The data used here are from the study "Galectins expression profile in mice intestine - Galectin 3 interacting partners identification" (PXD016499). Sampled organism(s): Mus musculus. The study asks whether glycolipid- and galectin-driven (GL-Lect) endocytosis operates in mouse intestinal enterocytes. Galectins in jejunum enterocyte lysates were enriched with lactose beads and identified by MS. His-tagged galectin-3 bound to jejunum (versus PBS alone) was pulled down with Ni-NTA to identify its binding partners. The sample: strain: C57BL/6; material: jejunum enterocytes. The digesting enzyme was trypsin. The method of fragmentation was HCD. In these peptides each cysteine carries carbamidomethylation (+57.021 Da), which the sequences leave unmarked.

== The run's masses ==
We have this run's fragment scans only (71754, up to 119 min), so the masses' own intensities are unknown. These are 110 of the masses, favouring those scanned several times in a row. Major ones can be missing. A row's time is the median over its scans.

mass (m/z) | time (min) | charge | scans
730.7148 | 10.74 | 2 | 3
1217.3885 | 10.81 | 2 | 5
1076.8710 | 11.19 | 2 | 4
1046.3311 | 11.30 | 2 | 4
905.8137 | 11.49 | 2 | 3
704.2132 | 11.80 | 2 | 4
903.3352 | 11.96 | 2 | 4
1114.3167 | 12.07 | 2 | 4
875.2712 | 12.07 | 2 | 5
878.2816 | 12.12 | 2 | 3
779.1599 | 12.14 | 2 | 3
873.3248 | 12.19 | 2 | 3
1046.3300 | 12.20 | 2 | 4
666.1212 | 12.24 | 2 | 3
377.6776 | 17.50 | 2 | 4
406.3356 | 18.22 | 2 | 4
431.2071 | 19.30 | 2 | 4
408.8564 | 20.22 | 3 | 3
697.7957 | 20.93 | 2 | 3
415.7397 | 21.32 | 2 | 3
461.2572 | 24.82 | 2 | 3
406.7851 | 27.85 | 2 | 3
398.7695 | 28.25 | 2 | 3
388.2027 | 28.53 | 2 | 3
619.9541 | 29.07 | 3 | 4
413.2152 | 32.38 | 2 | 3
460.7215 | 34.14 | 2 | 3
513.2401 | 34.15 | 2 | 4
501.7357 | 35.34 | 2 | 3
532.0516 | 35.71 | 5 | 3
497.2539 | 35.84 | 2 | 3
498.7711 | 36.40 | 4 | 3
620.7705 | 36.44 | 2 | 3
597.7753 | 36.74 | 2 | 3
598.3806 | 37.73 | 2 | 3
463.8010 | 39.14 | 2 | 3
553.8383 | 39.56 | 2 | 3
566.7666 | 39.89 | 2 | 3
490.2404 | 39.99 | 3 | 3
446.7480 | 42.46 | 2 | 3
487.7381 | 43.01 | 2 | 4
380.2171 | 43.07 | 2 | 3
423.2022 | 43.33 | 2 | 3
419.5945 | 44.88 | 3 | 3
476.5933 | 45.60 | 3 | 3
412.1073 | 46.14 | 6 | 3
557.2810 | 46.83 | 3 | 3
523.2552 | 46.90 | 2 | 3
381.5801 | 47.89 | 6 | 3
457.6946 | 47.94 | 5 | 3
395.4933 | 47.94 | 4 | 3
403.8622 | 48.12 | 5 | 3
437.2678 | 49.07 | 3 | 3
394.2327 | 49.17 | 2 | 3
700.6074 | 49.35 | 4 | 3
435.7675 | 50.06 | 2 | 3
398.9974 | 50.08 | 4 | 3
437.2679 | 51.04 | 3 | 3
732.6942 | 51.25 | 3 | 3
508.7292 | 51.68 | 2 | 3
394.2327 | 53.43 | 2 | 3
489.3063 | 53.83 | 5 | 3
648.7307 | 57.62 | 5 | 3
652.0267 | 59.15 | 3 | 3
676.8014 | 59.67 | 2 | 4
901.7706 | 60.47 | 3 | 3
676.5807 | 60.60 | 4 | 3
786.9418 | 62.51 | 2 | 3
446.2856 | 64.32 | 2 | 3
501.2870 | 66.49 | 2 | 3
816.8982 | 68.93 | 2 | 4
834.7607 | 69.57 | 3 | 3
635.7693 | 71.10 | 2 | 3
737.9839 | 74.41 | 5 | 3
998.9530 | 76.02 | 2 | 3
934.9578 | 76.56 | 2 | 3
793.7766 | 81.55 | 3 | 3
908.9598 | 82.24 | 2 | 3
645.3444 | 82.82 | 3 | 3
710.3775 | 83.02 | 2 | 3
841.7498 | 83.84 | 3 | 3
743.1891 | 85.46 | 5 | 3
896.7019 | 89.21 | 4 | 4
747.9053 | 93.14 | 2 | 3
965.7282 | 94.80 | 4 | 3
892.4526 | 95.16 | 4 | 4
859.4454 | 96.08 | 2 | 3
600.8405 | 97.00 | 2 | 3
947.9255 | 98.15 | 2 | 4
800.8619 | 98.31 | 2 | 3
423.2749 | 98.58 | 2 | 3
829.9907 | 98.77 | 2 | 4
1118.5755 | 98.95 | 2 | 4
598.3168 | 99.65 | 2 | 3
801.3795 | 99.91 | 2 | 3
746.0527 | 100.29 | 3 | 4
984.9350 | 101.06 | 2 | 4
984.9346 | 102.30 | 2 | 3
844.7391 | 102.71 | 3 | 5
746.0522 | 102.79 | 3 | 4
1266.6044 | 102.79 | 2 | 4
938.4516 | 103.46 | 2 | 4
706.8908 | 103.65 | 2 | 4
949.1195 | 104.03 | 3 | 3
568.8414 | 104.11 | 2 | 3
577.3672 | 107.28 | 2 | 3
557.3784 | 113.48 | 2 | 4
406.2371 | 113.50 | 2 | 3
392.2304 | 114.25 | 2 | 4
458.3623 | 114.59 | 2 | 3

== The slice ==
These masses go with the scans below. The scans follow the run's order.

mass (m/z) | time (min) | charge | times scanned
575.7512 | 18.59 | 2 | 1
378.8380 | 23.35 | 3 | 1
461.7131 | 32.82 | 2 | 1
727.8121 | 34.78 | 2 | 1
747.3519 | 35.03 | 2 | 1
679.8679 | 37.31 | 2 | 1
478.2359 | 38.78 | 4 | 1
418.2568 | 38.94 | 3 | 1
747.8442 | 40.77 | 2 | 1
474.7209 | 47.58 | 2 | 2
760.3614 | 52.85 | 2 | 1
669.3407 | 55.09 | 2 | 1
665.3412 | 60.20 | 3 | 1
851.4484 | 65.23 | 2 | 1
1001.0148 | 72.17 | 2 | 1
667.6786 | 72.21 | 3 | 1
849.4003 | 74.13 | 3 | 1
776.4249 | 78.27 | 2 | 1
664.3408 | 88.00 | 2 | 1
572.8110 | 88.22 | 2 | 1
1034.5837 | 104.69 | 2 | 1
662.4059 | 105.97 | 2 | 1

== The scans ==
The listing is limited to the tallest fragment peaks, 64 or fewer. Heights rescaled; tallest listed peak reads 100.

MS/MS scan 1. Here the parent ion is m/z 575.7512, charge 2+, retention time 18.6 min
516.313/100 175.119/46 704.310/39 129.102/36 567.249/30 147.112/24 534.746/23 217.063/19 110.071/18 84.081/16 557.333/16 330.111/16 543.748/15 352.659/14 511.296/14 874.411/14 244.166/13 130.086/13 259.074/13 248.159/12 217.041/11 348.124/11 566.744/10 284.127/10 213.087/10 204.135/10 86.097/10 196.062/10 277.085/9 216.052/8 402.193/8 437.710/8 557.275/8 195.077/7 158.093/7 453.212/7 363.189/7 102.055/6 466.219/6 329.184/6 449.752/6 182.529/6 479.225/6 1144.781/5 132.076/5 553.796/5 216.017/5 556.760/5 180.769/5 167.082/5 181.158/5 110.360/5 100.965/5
Candidate peptides:
1. EM(ox)AVHNYDR (very strong, 99%)
Peak assignments:
mz,ion
175.119,y1
704.310,y5
567.249,y4
110.071,Imm-H
330.111,b3-H2O
543.748,precursor-CH4SO²⁺
352.659,y5²⁺
874.411,y7
259.074,b2-H2O
348.124,b3
566.744,precursor-H2O²⁺
284.127,y4²⁺
213.087,b2-CH4SO
277.085,b2
402.193,y6²⁺
437.710,y7²⁺
158.093,y1-NH3
453.212,y3
102.055,a1

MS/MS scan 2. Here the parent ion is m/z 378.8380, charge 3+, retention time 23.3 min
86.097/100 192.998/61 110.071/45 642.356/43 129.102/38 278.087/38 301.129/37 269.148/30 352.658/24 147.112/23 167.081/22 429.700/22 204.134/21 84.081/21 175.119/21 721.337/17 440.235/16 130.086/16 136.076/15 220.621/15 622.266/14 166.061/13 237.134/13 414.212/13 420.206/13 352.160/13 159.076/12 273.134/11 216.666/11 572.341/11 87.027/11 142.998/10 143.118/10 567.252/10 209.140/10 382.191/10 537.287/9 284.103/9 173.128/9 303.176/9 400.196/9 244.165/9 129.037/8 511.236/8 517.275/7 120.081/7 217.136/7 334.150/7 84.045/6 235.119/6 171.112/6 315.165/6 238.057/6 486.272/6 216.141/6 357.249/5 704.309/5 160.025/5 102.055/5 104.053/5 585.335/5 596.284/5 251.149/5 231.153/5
Compared with scan 1, this peptide measures about 16.00 Da lighter. The peaks in common include scan 1's y1, y4, y5 and y5²⁺.
Candidate peptides:
1. EMAVHNYDR (strong, 90%)
Peak assignments:
mz,ion
110.071,Imm-H
352.658,y5²⁺
175.119,y1
136.076,Imm-Y
567.252,y4
84.045,Imm-E-H2O
704.309,y5
102.055,a1
104.053,Imm-M
Likely also present: LYHVSDSEGK, charge 3, m/z 378.85; its peaks: y1 147.112, y2 204.134, b3 414.212, y4 420.206, y6 622.266, y7 721.337

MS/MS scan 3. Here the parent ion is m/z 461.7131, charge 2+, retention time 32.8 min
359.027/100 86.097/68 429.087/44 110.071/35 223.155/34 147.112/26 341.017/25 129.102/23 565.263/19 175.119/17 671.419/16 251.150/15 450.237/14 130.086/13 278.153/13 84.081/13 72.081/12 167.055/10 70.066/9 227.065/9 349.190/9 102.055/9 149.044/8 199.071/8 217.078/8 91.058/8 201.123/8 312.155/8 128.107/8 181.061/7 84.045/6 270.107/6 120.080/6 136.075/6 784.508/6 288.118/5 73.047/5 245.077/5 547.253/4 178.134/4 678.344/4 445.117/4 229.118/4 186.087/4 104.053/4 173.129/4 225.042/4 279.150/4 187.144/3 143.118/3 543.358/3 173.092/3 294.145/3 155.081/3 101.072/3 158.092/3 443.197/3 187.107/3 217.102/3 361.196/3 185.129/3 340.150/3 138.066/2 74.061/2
Candidate peptides:
1. EDIDTAMK (very strong, 99%)
Peak assignments:
mz,ion
86.097,Imm-L/I
147.112,y1
129.102,y1-H2O
565.263,y5
450.237,y4
130.086,y1-NH3
278.153,y2
84.081,Imm-K-NH3
227.065,b2-H2O
349.190,y3
102.055,a1
217.078,a2
84.045,Imm-E-H2O
270.107,internal DTA-H2O
288.118,internal DTA
245.077,b2
547.253,y5-H2O
678.344,y6
104.053,Imm-M
340.150,b3-H2O
74.061,Imm-T

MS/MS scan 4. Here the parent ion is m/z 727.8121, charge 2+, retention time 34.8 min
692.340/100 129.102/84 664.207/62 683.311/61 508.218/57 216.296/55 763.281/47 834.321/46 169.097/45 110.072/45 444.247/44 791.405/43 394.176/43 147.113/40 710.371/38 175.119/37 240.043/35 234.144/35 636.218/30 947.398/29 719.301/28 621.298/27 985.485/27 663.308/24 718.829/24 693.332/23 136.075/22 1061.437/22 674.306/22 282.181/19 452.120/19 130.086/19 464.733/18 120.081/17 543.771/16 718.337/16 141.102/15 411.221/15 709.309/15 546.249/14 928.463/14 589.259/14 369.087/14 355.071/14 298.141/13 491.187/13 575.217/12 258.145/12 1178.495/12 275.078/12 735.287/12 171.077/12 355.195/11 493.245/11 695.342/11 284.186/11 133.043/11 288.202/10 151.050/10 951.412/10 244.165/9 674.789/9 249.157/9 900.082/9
Candidate peptides:
1. CGETGHVAINCSK plus a sodium ion in place of a proton (+21.982 Da), site not determined (strong, 90%)
Peak assignments:
mz,ion
692.340,y6
129.102,y1-H2O
664.207,b6
508.218,y4
763.281,b7
834.321,b8
110.072,Imm-H
791.405,y7
394.176,y3
147.113,y1
234.144,y2
636.218,a6
947.398,b9
719.301,precursor-NH3²⁺
621.298,y5
985.485,y9
1061.437,b10
452.120,b4-H2O
130.086,y1-NH3
464.733,y8²⁺
543.771,y10²⁺
928.463,y8
369.087,b3
491.187,y4-NH3
275.078,internal NC
735.287,a7
493.245,y9²⁺
133.043,a1

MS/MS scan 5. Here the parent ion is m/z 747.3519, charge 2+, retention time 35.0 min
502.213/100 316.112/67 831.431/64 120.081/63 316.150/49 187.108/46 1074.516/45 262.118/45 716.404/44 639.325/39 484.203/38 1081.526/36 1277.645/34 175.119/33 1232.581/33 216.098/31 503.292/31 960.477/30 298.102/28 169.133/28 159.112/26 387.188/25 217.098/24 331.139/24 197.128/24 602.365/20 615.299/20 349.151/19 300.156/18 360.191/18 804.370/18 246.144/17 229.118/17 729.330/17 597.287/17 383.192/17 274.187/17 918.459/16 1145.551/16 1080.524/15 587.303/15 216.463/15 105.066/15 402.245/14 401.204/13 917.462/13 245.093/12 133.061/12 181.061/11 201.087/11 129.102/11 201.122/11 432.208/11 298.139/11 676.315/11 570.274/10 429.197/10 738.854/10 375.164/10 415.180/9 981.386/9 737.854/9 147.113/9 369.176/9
Candidate peptides:
1. FNSANEDNVTQVR (very strong, 99%)
Peak assignments:
mz,ion
831.431,y7
120.081,Imm-F
1074.516,y9
262.118,b2
716.404,y6
175.119,y1
1232.581,y11
503.292,y4
960.477,y8
331.139,b3-H2O
602.365,y5
349.151,b3
274.187,y2
1145.551,y10
402.245,y3
245.093,b2-NH3
Likely also present: SQPVYIQYSNHR, charge 2, m/z 746.37; its peaks: b2 216.098, y5 676.315, y6 804.370, y7 917.462, y8 1080.524

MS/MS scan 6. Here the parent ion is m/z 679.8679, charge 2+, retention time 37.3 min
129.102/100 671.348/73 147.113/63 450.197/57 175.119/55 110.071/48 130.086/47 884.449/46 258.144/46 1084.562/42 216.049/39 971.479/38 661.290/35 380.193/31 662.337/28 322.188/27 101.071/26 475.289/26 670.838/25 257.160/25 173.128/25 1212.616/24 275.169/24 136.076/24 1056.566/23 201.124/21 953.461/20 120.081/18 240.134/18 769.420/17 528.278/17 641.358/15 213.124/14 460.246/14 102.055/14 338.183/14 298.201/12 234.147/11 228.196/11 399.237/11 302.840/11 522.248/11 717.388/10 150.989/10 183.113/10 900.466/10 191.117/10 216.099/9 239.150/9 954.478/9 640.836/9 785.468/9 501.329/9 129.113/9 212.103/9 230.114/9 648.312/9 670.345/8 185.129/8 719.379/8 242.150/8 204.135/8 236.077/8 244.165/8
Candidate peptides:
1. RIEELQDSLQK (very strong, 99%)
Peak assignments:
mz,ion
129.102,y1-H2O
671.348,precursor-NH3²⁺
147.113,y1
130.086,y1-NH3
884.449,b7
258.144,y2-NH3
1084.562,b9
971.479,b8
101.071,Imm-Q
475.289,y4
257.160,y2-H2O
1212.616,b10
275.169,y2
1056.566,a9
953.461,b8-H2O
769.420,b6
528.278,b4
641.358,b5
102.055,Imm-E
399.237,b3
129.113,a1

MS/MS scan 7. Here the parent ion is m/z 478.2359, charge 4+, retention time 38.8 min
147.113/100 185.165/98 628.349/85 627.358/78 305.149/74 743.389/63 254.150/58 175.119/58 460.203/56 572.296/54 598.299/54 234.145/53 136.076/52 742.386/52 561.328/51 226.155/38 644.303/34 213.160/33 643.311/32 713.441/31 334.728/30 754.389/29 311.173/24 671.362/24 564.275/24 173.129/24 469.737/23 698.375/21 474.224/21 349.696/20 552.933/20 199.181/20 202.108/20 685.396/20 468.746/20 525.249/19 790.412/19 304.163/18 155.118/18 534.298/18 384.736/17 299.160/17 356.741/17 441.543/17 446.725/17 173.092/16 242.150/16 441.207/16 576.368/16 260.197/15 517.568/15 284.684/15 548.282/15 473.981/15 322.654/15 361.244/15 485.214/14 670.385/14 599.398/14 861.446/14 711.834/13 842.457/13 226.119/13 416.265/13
Candidate peptides:
1. (+26)-LNFSHGTHEYHAETIK (moderate, 80%)
Peak assignments:
mz,ion
147.113,y1
254.150,b2
136.076,Imm-Y
561.328,y5
226.155,a2
643.311,y11²⁺
564.275,y9²⁺
698.375,y6
474.224,b12³⁺
349.696,y6²⁺
552.933,y14³⁺
525.249,b9²⁺
260.197,y2
473.981,precursor-NH3⁴⁺
361.244,y3
861.446,y7
711.834,y12²⁺

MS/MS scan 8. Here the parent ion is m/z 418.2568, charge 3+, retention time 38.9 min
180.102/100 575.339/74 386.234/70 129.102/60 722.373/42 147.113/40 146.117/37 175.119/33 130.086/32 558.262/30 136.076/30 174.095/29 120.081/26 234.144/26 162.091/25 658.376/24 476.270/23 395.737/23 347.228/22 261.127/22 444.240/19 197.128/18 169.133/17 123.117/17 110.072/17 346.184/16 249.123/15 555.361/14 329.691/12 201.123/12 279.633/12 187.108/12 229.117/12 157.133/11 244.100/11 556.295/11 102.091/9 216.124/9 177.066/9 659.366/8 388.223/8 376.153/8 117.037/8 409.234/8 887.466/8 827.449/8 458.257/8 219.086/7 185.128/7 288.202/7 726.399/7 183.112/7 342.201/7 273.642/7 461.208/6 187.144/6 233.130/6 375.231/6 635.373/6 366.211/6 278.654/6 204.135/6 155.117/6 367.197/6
Candidate peptides:
1. KAILTAVHMIR (strong, 90%)
Peak assignments:
mz,ion
175.119,y1
110.072,Imm-H
556.295,y4
827.449,y7
288.202,y2
726.399,y6
183.112,b2-NH3
278.654,y4²⁺

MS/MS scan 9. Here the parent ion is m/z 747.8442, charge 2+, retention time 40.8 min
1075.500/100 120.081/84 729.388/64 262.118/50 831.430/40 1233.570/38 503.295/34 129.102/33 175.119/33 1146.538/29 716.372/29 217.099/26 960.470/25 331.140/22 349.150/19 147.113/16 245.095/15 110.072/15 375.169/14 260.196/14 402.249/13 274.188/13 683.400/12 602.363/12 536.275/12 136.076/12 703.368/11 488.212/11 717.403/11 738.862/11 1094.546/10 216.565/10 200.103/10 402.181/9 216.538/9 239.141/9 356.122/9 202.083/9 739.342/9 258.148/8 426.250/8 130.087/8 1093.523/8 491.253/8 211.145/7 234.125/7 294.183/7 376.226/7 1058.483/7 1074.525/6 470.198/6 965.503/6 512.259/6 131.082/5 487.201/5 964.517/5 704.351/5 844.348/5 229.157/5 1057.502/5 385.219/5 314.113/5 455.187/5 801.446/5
Compared with scan 5, the neutral mass is about 0.98 Da heavier. Recurring here: scan 5's b3, y1, y2, y3, y4, y5, y7 and y8. Moved by the same mass: that scan's y9 to 1075.500, y10 to 1146.538, y11 to 1233.570.
Candidate peptides:
1. FNSAN(deam)EDNVTQVR (very strong, 99%)
Peak assignments:
mz,ion
1075.500,y9
120.081,Imm-F
262.118,b2
831.430,y7
1233.570,y11
503.295,y4
175.119,y1
1146.538,y10
960.470,y8
331.140,b3-H2O
349.150,b3
245.095,b2-NH3
402.249,y3
274.188,y2
602.363,y5
402.181,b4-H2O
202.083,internal NS
234.125,a2
1058.483,y9-NH3
385.219,y3-NH3

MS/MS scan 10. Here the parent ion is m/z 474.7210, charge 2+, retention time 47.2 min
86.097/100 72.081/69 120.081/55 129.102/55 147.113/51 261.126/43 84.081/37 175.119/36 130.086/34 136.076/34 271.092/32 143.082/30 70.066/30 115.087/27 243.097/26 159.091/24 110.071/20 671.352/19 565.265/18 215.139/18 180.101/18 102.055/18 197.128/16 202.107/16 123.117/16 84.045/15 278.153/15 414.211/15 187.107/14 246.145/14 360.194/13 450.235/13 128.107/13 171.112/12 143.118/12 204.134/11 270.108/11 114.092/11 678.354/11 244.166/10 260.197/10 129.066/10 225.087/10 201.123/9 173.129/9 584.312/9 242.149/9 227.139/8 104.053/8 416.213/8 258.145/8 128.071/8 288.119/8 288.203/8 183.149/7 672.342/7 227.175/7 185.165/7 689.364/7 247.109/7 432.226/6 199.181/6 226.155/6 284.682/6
Compared with scan 3, this peptide measures about 26.02 Da heavier. The peaks in common include that scan's y1, y2, y4, y5 and y6. Shifted by that mass: that scan's b2 to 271.092.
Candidate peptides:
1. (+26)-EDIDTAMK (strong, 90%)
Peak assignments:
mz,ion
86.097,Imm-L/I
129.102,y1-H2O
147.113,y1
261.126,y2-NH3
84.081,Imm-K-NH3
130.086,y1-NH3
271.092,b2
243.097,a2
565.265,y5
102.055,Imm-E
84.045,Imm-E-H2O
278.153,y2
450.235,y4
270.108,internal DTA-H2O
678.354,y6
104.053,Imm-M
128.071,a1
288.119,internal DTA
432.226,y4-H2O

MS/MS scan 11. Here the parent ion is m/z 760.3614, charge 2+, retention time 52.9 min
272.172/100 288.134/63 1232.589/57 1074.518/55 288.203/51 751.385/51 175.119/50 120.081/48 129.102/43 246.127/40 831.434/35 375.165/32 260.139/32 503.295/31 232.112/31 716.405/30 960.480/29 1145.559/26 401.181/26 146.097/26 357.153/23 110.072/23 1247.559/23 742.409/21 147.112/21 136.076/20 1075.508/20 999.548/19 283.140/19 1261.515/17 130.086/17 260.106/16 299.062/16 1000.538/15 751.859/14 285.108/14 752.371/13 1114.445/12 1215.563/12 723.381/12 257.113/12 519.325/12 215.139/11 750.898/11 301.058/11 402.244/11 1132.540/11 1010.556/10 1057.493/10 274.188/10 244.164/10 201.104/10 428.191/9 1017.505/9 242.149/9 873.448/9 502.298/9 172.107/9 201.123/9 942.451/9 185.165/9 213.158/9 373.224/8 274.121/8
Against scan 5, the neutral mass is about 26.02 Da heavier. The peaks in common include that scan's y3, y4, y6, y7, y8, y9, y10 and y11. Moved by the same mass: scan 5's b2 to 288.134, b3 to 375.165.
Candidate peptides:
1. (+26)-FNSANEDNVTQVR (moderate, 80%)
Peak assignments:
mz,ion
288.134,b2
1232.589,y11
1074.518,y9
175.119,y1
120.081,Imm-F
831.434,y7
375.165,b3
260.139,a2
503.295,y4
716.405,y6
960.480,y8
1145.559,y10
146.097,a1
357.153,b3-H2O
1215.563,y11-NH3
402.244,y3
1057.493,y9-NH3
274.188,y2
428.191,b4-H2O
201.123,internal VT

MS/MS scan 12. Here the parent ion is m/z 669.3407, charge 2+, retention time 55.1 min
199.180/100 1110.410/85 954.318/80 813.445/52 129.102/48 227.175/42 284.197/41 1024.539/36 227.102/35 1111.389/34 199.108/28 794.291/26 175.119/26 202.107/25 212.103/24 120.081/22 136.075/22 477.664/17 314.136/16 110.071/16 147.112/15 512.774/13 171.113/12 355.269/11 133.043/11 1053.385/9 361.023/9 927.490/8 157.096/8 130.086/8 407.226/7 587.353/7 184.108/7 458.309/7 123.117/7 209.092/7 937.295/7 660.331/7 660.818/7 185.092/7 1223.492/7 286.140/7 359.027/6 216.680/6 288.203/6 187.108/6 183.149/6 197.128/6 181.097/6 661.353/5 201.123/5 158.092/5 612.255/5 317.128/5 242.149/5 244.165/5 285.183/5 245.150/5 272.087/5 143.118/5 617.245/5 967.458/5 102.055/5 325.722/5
Candidate peptides:
1. (+26)-EASPNPEEGIIR (weak, 60%)
Peak assignments:
mz,ion
813.445,y7
284.197,internal GII
1024.539,y9
227.102,b2
199.108,a2
175.119,y1
314.136,b3
512.774,y9²⁺
927.490,y8
407.226,y7²⁺
587.353,y5
458.309,y4
209.092,b2-H2O
660.331,precursor-H2O²⁺
660.818,precursor-NH3²⁺
286.140,a3
288.203,y2
158.092,y1-NH3
102.055,Imm-E

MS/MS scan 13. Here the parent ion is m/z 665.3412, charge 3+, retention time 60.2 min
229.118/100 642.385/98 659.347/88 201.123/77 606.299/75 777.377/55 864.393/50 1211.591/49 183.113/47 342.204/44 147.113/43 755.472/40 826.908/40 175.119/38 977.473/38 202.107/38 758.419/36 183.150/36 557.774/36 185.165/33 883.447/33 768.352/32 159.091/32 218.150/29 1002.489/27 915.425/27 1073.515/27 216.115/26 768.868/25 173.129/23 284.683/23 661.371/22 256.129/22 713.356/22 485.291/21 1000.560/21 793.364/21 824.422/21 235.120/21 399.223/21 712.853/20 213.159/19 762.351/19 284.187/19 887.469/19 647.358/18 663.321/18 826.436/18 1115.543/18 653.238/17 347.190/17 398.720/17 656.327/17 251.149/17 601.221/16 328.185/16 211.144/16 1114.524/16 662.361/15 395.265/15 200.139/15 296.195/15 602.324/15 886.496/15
Candidate peptides:
1. LDLVEVNPHLATSEEEAK (very strong, 99%)
Peak assignments:
mz,ion
229.118,b2
201.123,a2
606.299,y11²⁺
777.377,y14²⁺
864.393,y8
1211.591,y11
342.204,b3
147.113,y1
826.908,y15²⁺
977.473,y9
557.774,y10²⁺
185.165,internal LV-CO
883.447,y16²⁺
218.150,y2
768.868,y14-NH3²⁺
713.356,y13²⁺ M+1
793.364,y7
824.422,b15²⁺
235.120,internal PH
712.853,y13²⁺
213.159,internal LV
663.321,y12²⁺
347.190,y3
251.149,internal HL
328.185,internal DLV
1114.524,y10
200.139,y2-H2O

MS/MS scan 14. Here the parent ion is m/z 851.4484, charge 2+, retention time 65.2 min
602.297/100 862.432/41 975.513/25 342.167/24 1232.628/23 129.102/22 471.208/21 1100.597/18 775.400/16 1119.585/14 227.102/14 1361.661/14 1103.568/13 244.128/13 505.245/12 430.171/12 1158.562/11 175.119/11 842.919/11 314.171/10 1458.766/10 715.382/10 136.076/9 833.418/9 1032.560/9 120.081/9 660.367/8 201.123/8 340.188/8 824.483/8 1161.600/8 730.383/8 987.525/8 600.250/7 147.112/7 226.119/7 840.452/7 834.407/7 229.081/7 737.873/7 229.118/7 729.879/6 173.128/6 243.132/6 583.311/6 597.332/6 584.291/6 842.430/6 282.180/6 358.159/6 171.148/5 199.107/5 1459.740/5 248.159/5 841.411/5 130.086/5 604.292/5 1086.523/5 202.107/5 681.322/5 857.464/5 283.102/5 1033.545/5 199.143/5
Candidate peptides:
1. KDPELSGIFLPPCTK (very strong, 99%)
Peak assignments:
mz,ion
602.297,y5
129.102,y1-H2O
1100.597,b10
1119.585,y10
227.102,b2-NH3
244.128,b2
505.245,y4
842.919,precursor-NH3²⁺
1458.766,y13
715.382,y6
1032.560,y9
120.081,Imm-F
201.123,internal LS
340.188,internal PEL
730.383,y13²⁺ M+1
987.525,b9
147.112,y1
226.119,b2-H2O
840.452,b8
729.879,y13²⁺
173.128,internal LS-CO
243.132,internal EL
583.311,b5
584.291,y5-H2O
842.430,precursor-H2O²⁺
248.159,y2
130.086,y1-NH3

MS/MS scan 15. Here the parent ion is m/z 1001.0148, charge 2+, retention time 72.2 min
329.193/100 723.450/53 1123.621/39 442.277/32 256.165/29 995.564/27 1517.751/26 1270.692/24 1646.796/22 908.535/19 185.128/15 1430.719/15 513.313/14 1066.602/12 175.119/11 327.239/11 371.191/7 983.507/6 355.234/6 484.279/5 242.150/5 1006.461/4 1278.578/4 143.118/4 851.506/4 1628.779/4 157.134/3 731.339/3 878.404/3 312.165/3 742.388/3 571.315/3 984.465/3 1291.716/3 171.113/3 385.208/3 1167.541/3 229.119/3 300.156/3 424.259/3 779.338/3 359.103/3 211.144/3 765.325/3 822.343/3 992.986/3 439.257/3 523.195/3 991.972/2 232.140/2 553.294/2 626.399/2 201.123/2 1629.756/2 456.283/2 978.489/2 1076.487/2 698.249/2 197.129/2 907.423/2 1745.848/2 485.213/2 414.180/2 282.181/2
Candidate peptides:
1. IAAVESCFGASGQPLALPGR (very strong, 99%)
Peak assignments:
mz,ion
329.193,y3
723.450,y7
1123.621,y12
442.277,y4
256.165,b3
995.564,y10
1517.751,y15
1270.692,y13
1646.796,y16
908.535,y9
185.128,b2
1430.719,y14
513.313,y5
1066.602,y11
175.119,y1
327.239,a4
371.191,internal AAVE
355.234,b4
484.279,b5
242.150,internal AAV
1006.461,b10
1278.578,b13
143.118,internal AV-CO
851.506,y8
1628.779,y16-H2O
157.134,a2
731.339,b7
878.404,b8
312.165,y3-NH3
171.113,internal AV
229.119,internal VE
300.156,internal AVE
211.144,internal PL
232.140,y2
553.294,b6-H2O
626.399,y6
201.123,internal VE-CO
1629.756,y16-NH3
456.283,a5
1745.848,y17
282.181,internal PLA

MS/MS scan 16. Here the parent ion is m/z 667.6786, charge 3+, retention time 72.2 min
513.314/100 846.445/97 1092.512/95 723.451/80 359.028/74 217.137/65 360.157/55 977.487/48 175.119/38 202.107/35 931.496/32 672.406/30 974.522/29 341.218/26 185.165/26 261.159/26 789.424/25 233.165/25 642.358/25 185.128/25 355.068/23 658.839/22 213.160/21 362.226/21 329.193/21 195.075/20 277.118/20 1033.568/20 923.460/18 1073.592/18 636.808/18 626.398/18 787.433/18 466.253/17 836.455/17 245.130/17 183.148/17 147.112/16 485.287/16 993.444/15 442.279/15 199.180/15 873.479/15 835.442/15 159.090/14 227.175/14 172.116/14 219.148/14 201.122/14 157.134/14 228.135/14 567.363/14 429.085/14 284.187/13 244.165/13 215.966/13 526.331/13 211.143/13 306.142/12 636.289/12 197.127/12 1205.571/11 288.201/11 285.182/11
The same neutral mass as scan 15, at another charge and at about the same time. Recurring here: scan 15's b2, y1, y3, y4, y5, y6 and y7.
Candidate peptides:
1. IAAVESCFGASGQPLALPGR (strong, 90%)
Peak assignments:
mz,ion
513.314,y5
723.451,y7
175.119,y1
185.128,b2
362.226,y7²⁺
329.193,y3
626.398,y6
442.279,y4
157.134,a2

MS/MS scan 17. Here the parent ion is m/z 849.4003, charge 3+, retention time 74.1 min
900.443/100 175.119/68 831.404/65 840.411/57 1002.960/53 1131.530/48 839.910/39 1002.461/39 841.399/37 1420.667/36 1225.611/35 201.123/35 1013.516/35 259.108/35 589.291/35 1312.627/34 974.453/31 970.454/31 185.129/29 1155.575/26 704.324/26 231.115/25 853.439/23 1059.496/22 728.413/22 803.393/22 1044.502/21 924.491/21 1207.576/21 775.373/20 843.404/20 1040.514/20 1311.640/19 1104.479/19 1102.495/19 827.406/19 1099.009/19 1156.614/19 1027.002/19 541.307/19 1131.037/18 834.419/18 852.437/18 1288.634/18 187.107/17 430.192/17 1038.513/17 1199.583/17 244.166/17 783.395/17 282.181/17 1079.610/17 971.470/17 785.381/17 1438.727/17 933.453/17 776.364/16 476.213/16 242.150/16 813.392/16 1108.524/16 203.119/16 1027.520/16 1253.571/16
Candidate peptides:
1. ADVGSIGGTM(ox)SHEFQLPVDIGEDR (strong, 90%)
Peak assignments:
mz,ion
900.443,y8
175.119,y1
1002.960,y18²⁺ M+1
1131.530,y21²⁺ M+1
1002.461,y18²⁺
1013.516,y9
589.291,y5
970.454,b19-H2O²⁺
704.324,y6
803.393,y7
843.404,precursor-H2O³⁺
1027.002,b20-H2O²⁺
1131.037,y21²⁺
1288.634,y11
430.192,b5
785.381,y7-H2O
476.213,y4

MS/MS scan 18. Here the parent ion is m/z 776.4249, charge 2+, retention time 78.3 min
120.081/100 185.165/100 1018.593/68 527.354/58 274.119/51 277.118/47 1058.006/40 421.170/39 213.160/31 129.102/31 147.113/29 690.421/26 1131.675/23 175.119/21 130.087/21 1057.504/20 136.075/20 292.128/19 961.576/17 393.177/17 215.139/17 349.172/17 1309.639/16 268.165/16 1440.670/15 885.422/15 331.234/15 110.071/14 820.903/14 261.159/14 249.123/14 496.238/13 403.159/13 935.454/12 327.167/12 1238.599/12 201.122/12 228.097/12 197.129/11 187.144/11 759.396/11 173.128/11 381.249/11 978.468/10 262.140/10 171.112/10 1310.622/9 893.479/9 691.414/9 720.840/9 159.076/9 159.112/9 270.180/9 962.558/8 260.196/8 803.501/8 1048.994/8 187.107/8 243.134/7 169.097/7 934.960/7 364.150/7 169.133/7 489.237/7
Candidate peptides:
1. GSFEIGGTIYPVAIK (very strong, 99%)
Peak assignments:
mz,ion
120.081,Imm-F
1018.593,y10
527.354,y5
274.119,b3-H2O
277.118,internal FE
421.170,b4
129.102,y1-H2O
147.113,y1
690.421,y6
1131.675,y11
130.087,y1-NH3
136.075,Imm-Y
292.128,b3
961.576,y9
393.177,a4
215.139,internal TI
268.165,internal PVA
331.234,y3
249.123,internal FE-CO
403.159,b4-H2O
197.129,internal PV
187.144,internal TI-CO
381.249,internal PVAI
171.112,internal IG
159.076,internal GT
260.196,y2
803.501,y7
243.134,internal EI
364.150,internal SFE
169.133,internal PV-CO

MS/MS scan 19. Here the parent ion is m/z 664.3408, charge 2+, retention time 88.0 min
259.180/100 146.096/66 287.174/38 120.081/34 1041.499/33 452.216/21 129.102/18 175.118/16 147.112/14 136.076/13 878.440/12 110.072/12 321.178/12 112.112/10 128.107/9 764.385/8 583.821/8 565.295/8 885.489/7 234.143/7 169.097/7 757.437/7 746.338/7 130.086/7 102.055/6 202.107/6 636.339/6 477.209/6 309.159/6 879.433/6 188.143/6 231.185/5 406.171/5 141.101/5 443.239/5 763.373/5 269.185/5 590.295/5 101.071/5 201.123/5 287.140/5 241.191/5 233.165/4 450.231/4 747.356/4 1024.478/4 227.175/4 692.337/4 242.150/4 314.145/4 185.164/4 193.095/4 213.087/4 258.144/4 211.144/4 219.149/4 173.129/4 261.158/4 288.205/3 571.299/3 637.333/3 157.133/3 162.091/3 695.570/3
Candidate peptides:
1. (+26)-IFYNQAIMSSK (moderate, 80%)
Peak assignments:
mz,ion
259.180,a2
287.174,b2
120.081,Imm-F
1041.499,y9
452.216,y4
129.102,y1-H2O
147.112,y1
136.076,Imm-Y
878.440,y8
321.178,y3
112.112,a1
764.385,y7
565.295,y5
234.143,y2
746.338,b6-NH3
130.086,y1-NH3
636.339,y6
477.209,internal YNQA
406.171,internal YNQ
763.373,b6
101.071,Imm-Q
450.231,b3
1024.478,y9-NH3
692.337,b5
314.145,internal NQA

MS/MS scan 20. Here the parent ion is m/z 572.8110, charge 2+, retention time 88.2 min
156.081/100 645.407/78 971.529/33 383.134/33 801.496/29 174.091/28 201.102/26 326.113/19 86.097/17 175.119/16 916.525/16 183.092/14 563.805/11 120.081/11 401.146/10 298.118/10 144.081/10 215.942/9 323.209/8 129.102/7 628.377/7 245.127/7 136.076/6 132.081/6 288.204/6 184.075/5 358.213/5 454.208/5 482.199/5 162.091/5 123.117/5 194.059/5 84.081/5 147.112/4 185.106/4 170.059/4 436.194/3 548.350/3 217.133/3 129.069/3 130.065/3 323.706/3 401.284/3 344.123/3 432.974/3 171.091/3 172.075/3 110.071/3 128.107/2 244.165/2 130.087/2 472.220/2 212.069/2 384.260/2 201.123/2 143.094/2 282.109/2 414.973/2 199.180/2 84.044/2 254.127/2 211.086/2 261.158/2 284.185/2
Candidate peptides:
1. (ac)-WDGVPFILR (strong, 85%)
Peak assignments:
mz,ion
645.407,y5
383.134,b3-H2O
801.496,y7
201.102,a1
326.113,b2-H2O
86.097,Imm-L/I
175.119,y1
916.525,y8
563.805,precursor-H2O²⁺
120.081,Imm-F
401.146,b3
323.209,y5²⁺
628.377,y5-NH3
245.127,internal PF
288.204,y2
358.213,internal PFI
482.199,b4-H2O
548.350,y4
217.133,internal PF-CO
401.284,y3
344.123,b2
384.260,y3-NH3
261.158,internal FI

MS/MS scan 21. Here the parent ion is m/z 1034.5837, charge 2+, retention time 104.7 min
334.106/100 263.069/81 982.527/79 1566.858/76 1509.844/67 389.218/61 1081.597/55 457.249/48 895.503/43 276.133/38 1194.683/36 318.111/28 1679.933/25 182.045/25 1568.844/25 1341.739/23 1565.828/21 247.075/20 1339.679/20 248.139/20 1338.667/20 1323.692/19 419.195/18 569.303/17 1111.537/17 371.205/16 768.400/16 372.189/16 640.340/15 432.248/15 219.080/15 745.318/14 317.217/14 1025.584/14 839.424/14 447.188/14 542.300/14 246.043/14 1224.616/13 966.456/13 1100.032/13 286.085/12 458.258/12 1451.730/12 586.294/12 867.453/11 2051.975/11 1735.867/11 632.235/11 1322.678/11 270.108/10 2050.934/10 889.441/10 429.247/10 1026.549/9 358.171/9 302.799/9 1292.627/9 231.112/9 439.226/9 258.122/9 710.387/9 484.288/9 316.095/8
Candidate peptides:
1. QFLLGPAFLVSPVLEPNAR (very strong, 99%)
Peak assignments:
mz,ion
982.527,y9
1566.858,y15
1509.844,y14
389.218,b3
1081.597,y10
457.249,y4
895.503,y8
276.133,b2
1194.683,y11
1679.933,y16
1341.739,y12
248.139,a2
371.205,b3-H2O
372.189,b3-NH3
1025.584,precursor-H2O²⁺
542.300,b5-NH3
586.294,y5
429.247,internal PAFL
258.122,b2-H2O
710.387,b7-NH3
484.288,b4-H2O

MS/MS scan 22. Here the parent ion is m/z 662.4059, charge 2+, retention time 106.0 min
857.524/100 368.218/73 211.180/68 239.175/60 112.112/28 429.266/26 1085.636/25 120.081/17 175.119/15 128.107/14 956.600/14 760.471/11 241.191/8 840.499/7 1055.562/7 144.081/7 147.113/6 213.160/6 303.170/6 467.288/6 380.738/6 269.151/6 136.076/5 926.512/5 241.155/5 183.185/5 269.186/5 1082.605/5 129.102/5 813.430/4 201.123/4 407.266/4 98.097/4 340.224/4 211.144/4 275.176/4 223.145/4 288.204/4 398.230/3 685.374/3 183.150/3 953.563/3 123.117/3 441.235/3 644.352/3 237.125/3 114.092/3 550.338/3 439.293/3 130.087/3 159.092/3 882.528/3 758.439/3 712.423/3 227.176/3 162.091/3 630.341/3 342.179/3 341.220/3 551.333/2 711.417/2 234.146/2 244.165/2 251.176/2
Candidate peptides:
1. (+26)-VLEVPPIVYLR (strong, 85%)
Peak assignments:
mz,ion
857.524,y7
368.218,b3
211.180,a2
239.175,b2
429.266,y7²⁺
1085.636,y9
175.119,y1
956.600,y8
760.471,y6
840.499,y7-NH3
213.160,internal IV
467.288,b4
380.738,y6²⁺
136.076,Imm-Y
407.266,internal VPPI
98.097,a1
340.224,a3
211.144,internal PI
288.204,y2
183.150,internal PI-CO
550.338,y4
439.293,a4

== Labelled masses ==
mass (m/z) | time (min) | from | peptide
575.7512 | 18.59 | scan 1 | EM(ox)AVHNYDR
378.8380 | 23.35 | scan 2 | EMAVHNYDR
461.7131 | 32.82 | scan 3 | EDIDTAMK
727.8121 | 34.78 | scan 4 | CGETGHVAINCSK with a sodium ion in place of a proton (+21.982 Da); the site is not settled
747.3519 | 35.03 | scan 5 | FNSANEDNVTQVR
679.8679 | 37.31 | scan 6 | RIEELQDSLQK
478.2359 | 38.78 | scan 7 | (+26)-LNFSHGTHEYHAETIK (uncertain)
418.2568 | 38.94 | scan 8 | KAILTAVHMIR
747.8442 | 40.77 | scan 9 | FNSAN(deam)EDNVTQVR
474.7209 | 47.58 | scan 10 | (+26)-EDIDTAMK
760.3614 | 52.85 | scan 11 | (+26)-FNSANEDNVTQVR (uncertain)
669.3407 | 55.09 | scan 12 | (+26)-EASPNPEEGIIR (uncertain)
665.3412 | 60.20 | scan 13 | LDLVEVNPHLATSEEEAK
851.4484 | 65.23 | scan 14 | KDPELSGIFLPPCTK
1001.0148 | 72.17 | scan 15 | IAAVESCFGASGQPLALPGR
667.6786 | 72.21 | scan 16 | IAAVESCFGASGQPLALPGR
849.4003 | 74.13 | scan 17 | ADVGSIGGTM(ox)SHEFQLPVDIGEDR
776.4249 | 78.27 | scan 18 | GSFEIGGTIYPVAIK
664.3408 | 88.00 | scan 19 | (+26)-IFYNQAIMSSK (uncertain)
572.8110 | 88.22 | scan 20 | (ac)-WDGVPFILR
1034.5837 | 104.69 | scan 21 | QFLLGPAFLVSPVLEPNAR
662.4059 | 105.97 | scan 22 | (+26)-VLEVPPIVYLR